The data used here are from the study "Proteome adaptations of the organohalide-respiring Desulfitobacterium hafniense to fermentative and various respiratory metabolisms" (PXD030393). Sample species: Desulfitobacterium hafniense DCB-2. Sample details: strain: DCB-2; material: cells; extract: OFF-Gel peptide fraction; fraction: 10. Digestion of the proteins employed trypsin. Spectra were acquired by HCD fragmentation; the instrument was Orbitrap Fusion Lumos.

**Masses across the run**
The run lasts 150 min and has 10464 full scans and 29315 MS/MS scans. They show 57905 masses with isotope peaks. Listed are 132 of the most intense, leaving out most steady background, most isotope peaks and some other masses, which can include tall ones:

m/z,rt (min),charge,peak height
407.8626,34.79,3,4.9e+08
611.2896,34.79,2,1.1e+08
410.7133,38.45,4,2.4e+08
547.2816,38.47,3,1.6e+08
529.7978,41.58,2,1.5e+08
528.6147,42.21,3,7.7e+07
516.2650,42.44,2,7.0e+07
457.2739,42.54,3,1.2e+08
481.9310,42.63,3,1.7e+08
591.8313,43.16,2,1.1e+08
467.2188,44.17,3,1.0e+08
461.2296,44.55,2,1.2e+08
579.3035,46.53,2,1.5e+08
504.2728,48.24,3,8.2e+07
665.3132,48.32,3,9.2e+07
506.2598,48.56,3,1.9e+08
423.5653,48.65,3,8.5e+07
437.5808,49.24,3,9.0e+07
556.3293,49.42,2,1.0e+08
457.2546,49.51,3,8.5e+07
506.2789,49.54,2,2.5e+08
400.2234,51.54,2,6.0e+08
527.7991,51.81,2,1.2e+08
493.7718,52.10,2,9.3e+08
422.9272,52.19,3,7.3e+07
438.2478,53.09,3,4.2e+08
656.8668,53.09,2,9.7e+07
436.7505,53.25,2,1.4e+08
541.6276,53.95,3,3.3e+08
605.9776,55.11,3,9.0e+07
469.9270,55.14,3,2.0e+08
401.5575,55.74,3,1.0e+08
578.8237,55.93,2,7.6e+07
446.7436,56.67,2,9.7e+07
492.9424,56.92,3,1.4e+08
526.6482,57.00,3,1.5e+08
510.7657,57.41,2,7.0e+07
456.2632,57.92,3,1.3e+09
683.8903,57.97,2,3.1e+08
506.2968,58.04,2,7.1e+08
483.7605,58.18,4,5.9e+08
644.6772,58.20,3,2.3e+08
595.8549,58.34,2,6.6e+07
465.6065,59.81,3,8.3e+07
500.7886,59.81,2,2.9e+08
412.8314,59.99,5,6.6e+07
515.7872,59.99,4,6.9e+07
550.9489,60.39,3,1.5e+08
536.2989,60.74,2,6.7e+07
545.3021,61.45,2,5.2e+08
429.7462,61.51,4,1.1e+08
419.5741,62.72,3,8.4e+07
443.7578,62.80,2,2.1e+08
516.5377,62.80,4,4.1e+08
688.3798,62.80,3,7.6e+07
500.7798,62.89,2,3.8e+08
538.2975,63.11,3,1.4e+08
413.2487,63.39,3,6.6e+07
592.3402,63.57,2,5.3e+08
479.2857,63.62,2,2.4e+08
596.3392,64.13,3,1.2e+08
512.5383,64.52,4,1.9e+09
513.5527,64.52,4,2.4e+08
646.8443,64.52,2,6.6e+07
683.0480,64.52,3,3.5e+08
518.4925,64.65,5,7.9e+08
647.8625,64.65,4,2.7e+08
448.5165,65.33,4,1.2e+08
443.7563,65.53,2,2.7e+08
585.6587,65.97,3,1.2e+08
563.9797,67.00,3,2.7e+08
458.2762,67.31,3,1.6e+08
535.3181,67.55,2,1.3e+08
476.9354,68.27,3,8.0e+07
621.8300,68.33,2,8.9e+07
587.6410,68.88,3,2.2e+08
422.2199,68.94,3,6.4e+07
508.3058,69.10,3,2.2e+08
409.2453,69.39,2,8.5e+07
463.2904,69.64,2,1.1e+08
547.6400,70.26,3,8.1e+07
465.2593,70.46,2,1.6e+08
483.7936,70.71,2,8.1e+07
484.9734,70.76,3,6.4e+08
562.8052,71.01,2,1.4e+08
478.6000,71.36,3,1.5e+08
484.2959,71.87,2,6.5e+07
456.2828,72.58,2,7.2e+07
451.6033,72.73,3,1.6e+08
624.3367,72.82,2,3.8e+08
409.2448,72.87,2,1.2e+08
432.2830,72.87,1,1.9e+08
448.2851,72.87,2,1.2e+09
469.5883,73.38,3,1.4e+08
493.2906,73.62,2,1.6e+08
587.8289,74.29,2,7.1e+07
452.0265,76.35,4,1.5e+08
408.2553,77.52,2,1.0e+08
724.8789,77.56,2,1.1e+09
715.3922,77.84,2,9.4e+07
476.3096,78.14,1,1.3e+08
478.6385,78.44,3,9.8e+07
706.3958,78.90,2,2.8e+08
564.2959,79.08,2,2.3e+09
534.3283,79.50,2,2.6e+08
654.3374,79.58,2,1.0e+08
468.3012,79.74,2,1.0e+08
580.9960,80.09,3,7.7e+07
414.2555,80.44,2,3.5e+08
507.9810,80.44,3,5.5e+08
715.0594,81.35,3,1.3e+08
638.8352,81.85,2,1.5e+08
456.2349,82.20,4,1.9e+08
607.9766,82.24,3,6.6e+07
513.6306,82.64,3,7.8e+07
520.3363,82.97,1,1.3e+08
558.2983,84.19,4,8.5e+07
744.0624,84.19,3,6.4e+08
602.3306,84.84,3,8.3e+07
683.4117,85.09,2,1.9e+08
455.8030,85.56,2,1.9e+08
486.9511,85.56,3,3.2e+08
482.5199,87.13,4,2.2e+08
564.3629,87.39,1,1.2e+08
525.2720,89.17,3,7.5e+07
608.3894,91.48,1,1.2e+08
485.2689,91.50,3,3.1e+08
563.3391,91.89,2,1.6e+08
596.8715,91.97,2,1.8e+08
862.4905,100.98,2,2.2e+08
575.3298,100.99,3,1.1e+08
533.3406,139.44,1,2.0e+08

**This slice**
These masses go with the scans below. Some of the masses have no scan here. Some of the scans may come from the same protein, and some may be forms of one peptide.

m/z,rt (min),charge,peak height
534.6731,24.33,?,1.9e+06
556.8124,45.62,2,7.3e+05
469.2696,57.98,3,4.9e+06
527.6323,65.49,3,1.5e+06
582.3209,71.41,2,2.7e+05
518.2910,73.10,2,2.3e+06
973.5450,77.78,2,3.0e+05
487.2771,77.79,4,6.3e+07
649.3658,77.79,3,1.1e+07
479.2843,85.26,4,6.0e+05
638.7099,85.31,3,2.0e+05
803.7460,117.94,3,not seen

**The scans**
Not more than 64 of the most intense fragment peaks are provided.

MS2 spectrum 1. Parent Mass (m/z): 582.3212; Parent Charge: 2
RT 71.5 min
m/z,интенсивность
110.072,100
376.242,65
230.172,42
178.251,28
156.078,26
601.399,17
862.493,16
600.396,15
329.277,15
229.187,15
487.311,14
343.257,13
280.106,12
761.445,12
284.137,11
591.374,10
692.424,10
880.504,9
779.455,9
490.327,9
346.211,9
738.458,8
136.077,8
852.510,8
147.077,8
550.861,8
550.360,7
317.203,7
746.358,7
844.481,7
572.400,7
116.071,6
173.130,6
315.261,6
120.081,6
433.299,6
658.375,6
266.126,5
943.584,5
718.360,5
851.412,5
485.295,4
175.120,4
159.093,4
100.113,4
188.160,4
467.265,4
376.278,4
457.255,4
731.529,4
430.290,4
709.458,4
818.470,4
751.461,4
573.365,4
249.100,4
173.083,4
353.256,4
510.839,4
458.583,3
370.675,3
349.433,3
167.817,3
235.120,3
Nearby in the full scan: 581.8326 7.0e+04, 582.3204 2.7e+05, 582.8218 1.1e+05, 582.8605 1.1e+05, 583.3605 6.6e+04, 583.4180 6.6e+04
Best hit: (+229.16)-IFTTSTHQ
Probability correct: 0.99
Assigned peaks: 147.077 = y1 +Q, 284.137 = y2 +H, 343.257 = b1 +(+229.16)-I, 490.327 = b2 +F, 591.374 = b3 +T, 692.424 = b4 +T, 779.455 = b5 +S, 880.504 = b6 +T, 266.126 = y2-H2O, 573.365 = b3-H2O, 761.445 = b5-H2O, 862.493 = b6-H2O, 315.261 = a1, 751.461 = a5, 852.510 = a6, 110.072 = H immonium, 120.081 = F immonium, 230.172 = tag ion

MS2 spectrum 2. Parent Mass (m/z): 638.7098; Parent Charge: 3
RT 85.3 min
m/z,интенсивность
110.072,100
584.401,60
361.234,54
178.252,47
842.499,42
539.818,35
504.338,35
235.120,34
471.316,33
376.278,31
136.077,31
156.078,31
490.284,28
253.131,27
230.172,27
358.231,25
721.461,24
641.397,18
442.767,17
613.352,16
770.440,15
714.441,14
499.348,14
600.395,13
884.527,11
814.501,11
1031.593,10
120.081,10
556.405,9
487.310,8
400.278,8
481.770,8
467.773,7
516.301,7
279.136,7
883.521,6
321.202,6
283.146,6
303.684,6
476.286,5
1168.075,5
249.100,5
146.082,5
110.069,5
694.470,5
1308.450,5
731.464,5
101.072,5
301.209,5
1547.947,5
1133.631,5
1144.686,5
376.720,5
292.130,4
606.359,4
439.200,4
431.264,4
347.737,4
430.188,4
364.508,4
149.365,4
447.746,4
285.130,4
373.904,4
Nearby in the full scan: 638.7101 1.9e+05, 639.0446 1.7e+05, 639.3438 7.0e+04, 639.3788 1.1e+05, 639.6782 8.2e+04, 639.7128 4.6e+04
Best hit: (+229.16)-QIIHYFIEHQK(+229.16)
Probability correct: 0.99
Assigned peaks: 376.278 = y1 +K(+229.16), 504.338 = y2 +Q, 641.397 = y3 +H, 321.202 = y3²⁺, 770.440 = y4 +E, 883.521 = y5 +I, 358.231 = b1 +(+229.16)-Q, 471.316 = b2 +I, 584.401 = b3 +I, 721.461 = b4 +H, 361.234 = b4²⁺, 884.527 = b5 +Y, 442.767 = b5²⁺, 1031.593 = b6 +F, 516.301 = b6²⁺, 1144.686 = b7 +I, 487.310 = y2-NH3, 376.720 = y4-H2O²⁺, 556.405 = a3, 101.072 = Q immonium, 110.072 = H immonium, 120.081 = F immonium, 136.077 = Y immonium, 230.172 = tag ion

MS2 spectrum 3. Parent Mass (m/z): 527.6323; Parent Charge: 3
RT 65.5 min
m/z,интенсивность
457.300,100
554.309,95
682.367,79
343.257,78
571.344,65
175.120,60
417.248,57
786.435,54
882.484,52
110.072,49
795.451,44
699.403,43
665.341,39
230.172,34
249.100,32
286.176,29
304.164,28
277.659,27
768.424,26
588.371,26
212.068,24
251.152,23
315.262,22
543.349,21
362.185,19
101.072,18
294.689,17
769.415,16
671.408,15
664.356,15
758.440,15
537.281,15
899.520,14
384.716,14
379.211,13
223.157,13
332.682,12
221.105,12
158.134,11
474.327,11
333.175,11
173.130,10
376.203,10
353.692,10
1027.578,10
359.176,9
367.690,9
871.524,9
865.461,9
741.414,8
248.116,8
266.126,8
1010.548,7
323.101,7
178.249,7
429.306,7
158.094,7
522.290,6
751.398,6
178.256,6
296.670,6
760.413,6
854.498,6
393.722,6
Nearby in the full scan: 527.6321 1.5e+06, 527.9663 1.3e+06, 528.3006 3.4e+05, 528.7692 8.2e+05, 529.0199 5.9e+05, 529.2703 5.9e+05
Best hit: (+229.16)-INNQSLQHLER
Probability correct: 0.99
Assigned peaks: 175.120 = y1 +R, 304.164 = y2 +E, 417.248 = y3 +L, 554.309 = y4 +H, 277.659 = y4²⁺, 682.367 = y5 +Q, 795.451 = y6 +L, 882.484 = y7 +S, 1010.548 = y8 +Q, 343.257 = b1 +(+229.16)-I, 457.300 = b2 +N, 571.344 = b3 +N, 699.403 = b4 +Q, 786.435 = b5 +S, 899.520 = b6 +L, 1027.578 = b7 +Q, 158.094 = y1-NH3, 537.281 = y4-NH3, 664.356 = y5-H2O, 665.341 = y5-NH3, 332.682 = y5-H2O²⁺, 333.175 = y5-NH3²⁺, 865.461 = y7-NH3, 768.424 = b5-H2O, 769.415 = b5-NH3, 315.262 = a1, 429.306 = a2, 543.349 = a3, 671.408 = a4, 758.440 = a5, 871.524 = a6, 223.157 = internal-HL-CO, 251.152 = internal-HL, 266.126 = internal-QH, 379.211 = internal-LQH, 101.072 = Q immonium, 110.072 = H immonium, 230.172 = tag ion

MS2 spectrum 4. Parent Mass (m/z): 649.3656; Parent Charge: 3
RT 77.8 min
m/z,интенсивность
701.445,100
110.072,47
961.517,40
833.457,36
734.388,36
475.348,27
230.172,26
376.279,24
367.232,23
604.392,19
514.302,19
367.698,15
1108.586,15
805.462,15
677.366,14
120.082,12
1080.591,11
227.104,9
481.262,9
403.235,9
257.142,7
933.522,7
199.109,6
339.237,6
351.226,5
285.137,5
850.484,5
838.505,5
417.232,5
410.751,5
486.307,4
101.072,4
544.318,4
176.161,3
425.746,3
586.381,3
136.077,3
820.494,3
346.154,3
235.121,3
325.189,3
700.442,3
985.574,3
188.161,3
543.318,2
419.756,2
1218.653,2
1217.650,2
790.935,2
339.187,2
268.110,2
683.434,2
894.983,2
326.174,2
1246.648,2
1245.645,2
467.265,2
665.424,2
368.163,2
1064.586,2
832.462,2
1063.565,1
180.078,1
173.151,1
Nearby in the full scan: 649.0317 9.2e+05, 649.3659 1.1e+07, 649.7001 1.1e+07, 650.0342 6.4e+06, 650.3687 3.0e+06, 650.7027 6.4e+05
Best hit: (+229.16)-HFYGVQFHPEVK(+229.16)
Probability correct: 0.99
Assigned peaks: 376.279 = y1 +K(+229.16), 475.348 = y2 +V, 604.392 = y3 +E, 701.445 = y4 +P, 351.226 = y4²⁺, 838.505 = y5 +H, 419.756 = y5²⁺, 985.574 = y6 +F, 367.232 = b1 +(+229.16)-H, 514.302 = b2 +F, 677.366 = b3 +Y, 339.187 = b3²⁺, 734.388 = b4 +G, 367.698 = b4²⁺, 833.457 = b5 +V, 417.232 = b5²⁺, 961.517 = b6 +Q, 481.262 = b6²⁺, 1108.586 = b7 +F, 1245.645 = b8 +H, 586.381 = y3-H2O, 683.434 = y4-H2O, 820.494 = y5-H2O, 410.751 = y5-H2O²⁺, 339.237 = a1, 486.307 = a2, 805.462 = a5, 933.522 = a6, 1080.591 = a7, 1217.650 = a8, 199.109 = internal-PE-CO, 227.104 = internal-PE, 235.121 = internal-HP, 257.142 = internal-FH-CO, 285.137 = internal-FH, 326.174 = internal-PEV, 368.163 = internal-FYG, 101.072 = Q immonium, 110.072 = H immonium, 120.082 = F immonium, 136.077 = Y immonium, 230.172 = tag ion, 1218.653 = a8 iso1, 1246.648 = b8 iso1

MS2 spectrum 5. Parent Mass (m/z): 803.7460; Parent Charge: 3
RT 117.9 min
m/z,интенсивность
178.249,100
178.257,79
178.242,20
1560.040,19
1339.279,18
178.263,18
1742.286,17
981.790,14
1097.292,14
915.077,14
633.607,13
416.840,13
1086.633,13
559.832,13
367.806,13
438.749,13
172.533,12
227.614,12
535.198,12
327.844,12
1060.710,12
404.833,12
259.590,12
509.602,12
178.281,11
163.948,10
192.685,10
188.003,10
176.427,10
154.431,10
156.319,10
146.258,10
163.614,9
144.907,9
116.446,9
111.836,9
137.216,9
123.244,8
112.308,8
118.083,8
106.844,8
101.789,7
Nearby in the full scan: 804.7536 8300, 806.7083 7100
Best hit: no confident match

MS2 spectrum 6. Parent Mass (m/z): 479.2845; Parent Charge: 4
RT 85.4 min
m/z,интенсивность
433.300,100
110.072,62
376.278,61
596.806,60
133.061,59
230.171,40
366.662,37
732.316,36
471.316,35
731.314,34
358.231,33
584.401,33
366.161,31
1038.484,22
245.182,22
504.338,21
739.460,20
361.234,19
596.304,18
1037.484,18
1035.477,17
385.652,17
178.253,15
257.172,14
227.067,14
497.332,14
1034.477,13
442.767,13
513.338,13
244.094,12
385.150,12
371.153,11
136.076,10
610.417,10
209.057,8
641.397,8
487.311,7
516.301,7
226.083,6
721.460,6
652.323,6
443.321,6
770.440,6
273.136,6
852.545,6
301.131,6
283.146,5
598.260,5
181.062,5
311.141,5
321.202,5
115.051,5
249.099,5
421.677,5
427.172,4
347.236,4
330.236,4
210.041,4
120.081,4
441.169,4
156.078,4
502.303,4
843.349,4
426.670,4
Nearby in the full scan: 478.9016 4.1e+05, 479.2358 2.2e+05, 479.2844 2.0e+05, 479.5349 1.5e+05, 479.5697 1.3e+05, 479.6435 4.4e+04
Same neutral mass as scan 2, in a different charge state and at about the same time. Recurring here: that scan's b4²⁺, b5²⁺, b6²⁺, y1, y2, y3, y3²⁺ and y4.
Best hit: (+229.16)-QIIHYFIEHQK(+229.16)
Probability correct: 0.99
Assigned peaks: 376.278 = y1 +K(+229.16), 504.338 = y2 +Q, 641.397 = y3 +H, 321.202 = y3²⁺, 770.440 = y4 +E, 358.231 = b1 +(+229.16)-Q, 471.316 = b2 +I, 584.401 = b3 +I, 721.460 = b4 +H, 361.234 = b4²⁺, 442.767 = b5²⁺ +Y, 516.301 = b6²⁺ +F, 487.311 = y2-NH3, 330.236 = a1, 443.321 = a2, 110.072 = H immonium, 120.081 = F immonium, 136.076 = Y immonium, 230.171 = tag ion

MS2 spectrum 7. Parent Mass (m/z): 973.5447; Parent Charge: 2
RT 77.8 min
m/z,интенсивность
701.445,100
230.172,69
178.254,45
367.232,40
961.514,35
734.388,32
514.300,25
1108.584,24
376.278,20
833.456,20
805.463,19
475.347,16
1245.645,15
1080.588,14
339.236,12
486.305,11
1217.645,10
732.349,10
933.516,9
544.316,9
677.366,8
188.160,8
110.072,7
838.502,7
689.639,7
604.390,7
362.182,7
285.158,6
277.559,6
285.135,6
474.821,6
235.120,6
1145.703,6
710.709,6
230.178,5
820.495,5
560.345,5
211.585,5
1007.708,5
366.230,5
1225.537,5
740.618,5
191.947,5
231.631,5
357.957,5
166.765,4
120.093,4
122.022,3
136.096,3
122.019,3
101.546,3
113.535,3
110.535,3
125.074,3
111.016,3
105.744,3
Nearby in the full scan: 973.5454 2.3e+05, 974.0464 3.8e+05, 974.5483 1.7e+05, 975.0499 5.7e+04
Same neutral mass as scan 4, at another charge and at about the same time. The peaks in common include scan 4's b6, b7, b8, y1, y2, y3, y4 and y5.
Best hit: (+229.16)-HFYGVQFHPEVK(+229.16)
Probability correct: 0.99
Assigned peaks: 376.278 = y1 +K(+229.16), 475.347 = y2 +V, 604.390 = y3 +E, 701.445 = y4 +P, 838.502 = y5 +H, 367.232 = b1 +(+229.16)-H, 514.300 = b2 +F, 677.366 = b3 +Y, 734.388 = b4 +G, 833.456 = b5 +V, 961.514 = b6 +Q, 1108.584 = b7 +F, 1245.645 = b8 +H, 820.495 = y5-H2O, 339.236 = a1, 486.305 = a2, 805.463 = a5, 933.516 = a6, 1080.588 = a7, 1217.645 = a8, 235.120 = internal-HP, 285.135 = internal-FH, 285.158 = internal-GVQ, 110.072 = H immonium, 230.172 = tag ion

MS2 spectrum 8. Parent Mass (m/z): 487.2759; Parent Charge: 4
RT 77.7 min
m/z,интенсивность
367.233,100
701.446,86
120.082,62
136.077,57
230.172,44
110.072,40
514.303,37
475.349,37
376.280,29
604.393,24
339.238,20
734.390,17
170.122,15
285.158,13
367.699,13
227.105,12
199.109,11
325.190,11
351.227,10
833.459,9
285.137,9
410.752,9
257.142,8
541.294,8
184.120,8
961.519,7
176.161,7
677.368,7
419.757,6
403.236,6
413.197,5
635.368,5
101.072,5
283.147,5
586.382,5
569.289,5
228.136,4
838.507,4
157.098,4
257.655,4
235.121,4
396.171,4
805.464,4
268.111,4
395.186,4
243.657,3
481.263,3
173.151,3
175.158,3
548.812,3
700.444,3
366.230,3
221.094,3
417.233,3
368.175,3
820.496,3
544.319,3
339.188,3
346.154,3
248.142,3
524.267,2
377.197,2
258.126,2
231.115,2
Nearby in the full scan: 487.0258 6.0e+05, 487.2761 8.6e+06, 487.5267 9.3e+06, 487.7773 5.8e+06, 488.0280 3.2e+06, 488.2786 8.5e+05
Same neutral mass as scan 7, in a different charge state and at about the same time. Shared peaks include scan 7's b4, b5, b6, y1, y2, y3, y4 and y5.
Best hit: (+229.16)-HFYGVQFHPEVK(+229.16)
Probability correct: 0.99
Assigned peaks: 376.280 = y1 +K(+229.16), 475.349 = y2 +V, 604.393 = y3 +E, 701.446 = y4 +P, 351.227 = y4²⁺, 838.507 = y5 +H, 419.757 = y5²⁺, 635.368 = y9²⁺, 367.233 = b1 +(+229.16)-H, 184.120 = b1²⁺, 514.303 = b2 +F, 257.655 = b2²⁺, 677.368 = b3 +Y, 339.188 = b3²⁺, 734.390 = b4 +G, 367.699 = b4²⁺, 833.459 = b5 +V, 417.233 = b5²⁺, 961.519 = b6 +Q, 481.263 = b6²⁺, 586.382 = y3-H2O, 820.496 = y5-H2O, 410.752 = y5-H2O²⁺, 548.812 = y7-NH3²⁺, 339.238 = a1, 805.464 = a5, 157.098 = internal-GV, 199.109 = internal-PE-CO, 221.094 = internal-YG, 227.105 = internal-PE, 228.136 = internal-VQ, 235.121 = internal-HP, 257.142 = internal-FH-CO, 285.137 = internal-FH, 285.158 = internal-GVQ, 413.197 = internal-QFH, 101.072 = Q immonium, 110.072 = H immonium, 120.082 = F immonium, 136.077 = Y immonium, 230.172 = tag ion

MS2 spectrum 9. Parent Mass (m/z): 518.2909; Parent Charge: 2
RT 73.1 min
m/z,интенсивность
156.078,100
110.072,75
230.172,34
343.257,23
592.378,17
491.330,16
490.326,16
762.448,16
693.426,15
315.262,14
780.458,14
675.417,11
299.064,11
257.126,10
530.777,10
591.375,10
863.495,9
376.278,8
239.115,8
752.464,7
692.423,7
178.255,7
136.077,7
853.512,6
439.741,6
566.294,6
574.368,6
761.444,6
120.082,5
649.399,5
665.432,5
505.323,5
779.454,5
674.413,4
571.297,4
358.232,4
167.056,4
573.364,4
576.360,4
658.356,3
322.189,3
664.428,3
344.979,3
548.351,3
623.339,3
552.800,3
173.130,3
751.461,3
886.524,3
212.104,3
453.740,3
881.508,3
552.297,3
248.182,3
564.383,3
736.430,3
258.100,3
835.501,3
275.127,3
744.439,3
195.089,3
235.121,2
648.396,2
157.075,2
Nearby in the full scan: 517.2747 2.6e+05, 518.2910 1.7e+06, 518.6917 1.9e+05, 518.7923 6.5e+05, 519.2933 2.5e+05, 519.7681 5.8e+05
Against scan 1, the neutral mass is about 128.06 Da lighter. Shared peaks include that scan's b1, b2, b3, b4 and b5. Moved by the same mass: that scan's y2 to 156.078 (y1 here).
Best hit: (+229.16)-IFTTSTH
Probability correct: 0.99
Assigned peaks: 156.078 = y1 +H, 257.126 = y2 +T, 343.257 = b1 +(+229.16)-I, 490.326 = b2 +F, 591.375 = b3 +T, 692.423 = b4 +T, 779.454 = b5 +S, 239.115 = y2-H2O, 573.364 = b3-H2O, 674.413 = b4-H2O, 761.444 = b5-H2O, 315.262 = a1, 664.428 = a4, 751.461 = a5, 110.072 = H immonium, 120.082 = F immonium, 230.172 = tag ion

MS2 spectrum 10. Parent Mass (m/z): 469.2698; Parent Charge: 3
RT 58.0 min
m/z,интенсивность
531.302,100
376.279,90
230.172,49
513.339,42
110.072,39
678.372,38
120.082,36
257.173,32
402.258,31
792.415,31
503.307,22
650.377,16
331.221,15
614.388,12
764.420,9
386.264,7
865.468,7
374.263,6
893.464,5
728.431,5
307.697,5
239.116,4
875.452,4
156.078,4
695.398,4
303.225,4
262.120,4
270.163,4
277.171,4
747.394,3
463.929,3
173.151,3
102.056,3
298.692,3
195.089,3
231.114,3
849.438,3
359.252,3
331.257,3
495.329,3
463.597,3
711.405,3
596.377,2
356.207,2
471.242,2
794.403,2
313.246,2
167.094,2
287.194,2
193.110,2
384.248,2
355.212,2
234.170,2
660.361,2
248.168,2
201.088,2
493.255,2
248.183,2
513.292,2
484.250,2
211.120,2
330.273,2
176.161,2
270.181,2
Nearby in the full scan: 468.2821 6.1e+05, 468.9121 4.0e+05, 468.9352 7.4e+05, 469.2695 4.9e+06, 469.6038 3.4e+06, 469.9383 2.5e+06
Best hit: (+229.16)-TAEFNTHK(+229.16)
Probability correct: 0.99
Assigned peaks: 376.279 = y1 +K(+229.16), 513.339 = y2 +H, 257.173 = y2²⁺, 614.388 = y3 +T, 307.697 = y3²⁺, 728.431 = y4 +N, 331.221 = b1 +(+229.16)-T, 402.258 = b2 +A, 531.302 = b3 +E, 678.372 = b4 +F, 792.415 = b5 +N, 893.464 = b6 +T, 359.252 = y1-NH3, 495.329 = y2-H2O, 596.377 = y3-H2O, 298.692 = y3-H2O²⁺, 711.405 = y4-NH3, 356.207 = y4-NH3²⁺, 384.248 = b2-H2O, 513.292 = b3-H2O, 660.361 = b4-H2O, 875.452 = b6-H2O, 303.225 = a1, 374.263 = a2, 503.307 = a3, 650.377 = a4, 764.420 = a5, 865.468 = a6, 463.597 = p-NH3³⁺, 201.088 = internal-AE, 211.120 = internal-TH-CO, 239.116 = internal-TH, 262.120 = internal-FN, 102.056 = E immonium, 110.072 = H immonium, 120.082 = F immonium, 230.172 = tag ion, 463.929 = p-NH3³⁺ iso1

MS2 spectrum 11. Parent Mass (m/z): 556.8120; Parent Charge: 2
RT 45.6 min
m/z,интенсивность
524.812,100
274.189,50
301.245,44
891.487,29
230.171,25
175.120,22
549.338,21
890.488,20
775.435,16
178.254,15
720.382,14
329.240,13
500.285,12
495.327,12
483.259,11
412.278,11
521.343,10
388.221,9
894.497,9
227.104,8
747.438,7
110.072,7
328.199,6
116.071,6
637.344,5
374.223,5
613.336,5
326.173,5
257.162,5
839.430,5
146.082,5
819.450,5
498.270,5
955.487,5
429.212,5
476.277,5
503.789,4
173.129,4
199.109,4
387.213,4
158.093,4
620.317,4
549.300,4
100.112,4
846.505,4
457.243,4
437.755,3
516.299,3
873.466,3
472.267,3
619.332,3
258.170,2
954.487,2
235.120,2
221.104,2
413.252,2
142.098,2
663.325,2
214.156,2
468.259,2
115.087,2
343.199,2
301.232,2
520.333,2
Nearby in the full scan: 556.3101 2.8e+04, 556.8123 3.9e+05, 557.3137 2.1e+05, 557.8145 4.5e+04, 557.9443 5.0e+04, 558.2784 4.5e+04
Best hit: (+229.16)-VM(+15.99)HPEVR
Probability correct: 0.98
Assigned peaks: 175.120 = y1 +R, 274.189 = y2 +V, 500.285 = y4 +PE, 637.344 = y5 +H, 329.240 = b1 +(+229.16)-V, 476.277 = b2 +M(+15.99), 613.336 = b3 +H, 839.430 = b5 +PE, 158.093 = y1-NH3, 257.162 = y2-NH3, 483.259 = y4-NH3, 619.332 = y5-H2O, 620.317 = y5-NH3, 720.382 = y6-CH4SO, 412.278 = b2-CH4SO, 549.338 = b3-CH4SO, 775.435 = b5-CH4SO, 301.245 = a1, 524.812 = p-CH4SO²⁺, 326.173 = internal-PEV, 110.072 = H immonium, 230.171 = tag ion

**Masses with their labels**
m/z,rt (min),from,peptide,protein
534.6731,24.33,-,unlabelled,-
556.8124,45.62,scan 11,(+229.16)-VM(+15.99)HPEVR,guaA
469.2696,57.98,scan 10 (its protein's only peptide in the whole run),(+229.16)-TAEFNTHK(+229.16),Flagellin (B8FTT3) (rests on one peptide)
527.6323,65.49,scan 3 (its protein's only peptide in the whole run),(+229.16)-INNQSLQHLER,"Transcriptional regulator, TetR family (B8FPE5) (rests on one peptide)"
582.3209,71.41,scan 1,(+229.16)-IFTTSTHQ,gyrA
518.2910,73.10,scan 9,(+229.16)-IFTTSTH,gyrA
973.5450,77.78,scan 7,(+229.16)-HFYGVQFHPEVK(+229.16),guaA
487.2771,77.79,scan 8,(+229.16)-HFYGVQFHPEVK(+229.16),guaA
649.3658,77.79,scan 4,(+229.16)-HFYGVQFHPEVK(+229.16),guaA
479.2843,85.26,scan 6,(+229.16)-QIIHYFIEHQK(+229.16),gyrA
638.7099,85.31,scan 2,(+229.16)-QIIHYFIEHQK(+229.16),gyrA
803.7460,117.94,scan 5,unlabelled,-

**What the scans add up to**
- Scans 1, 2, 6 and 9: 3 peptides of DNA gyrase subunit A (gyrA, B8FXX1). These scans cover residues 351-361 and 549-556 of its 828 residues.
- Scans 4, 7, 8 and 11: 2 peptides of GMP synthase [glutamine-hydrolyzing] (guaA, B8FNW7). These scans cover residues 96-102 and 162-173 of its 510 residues.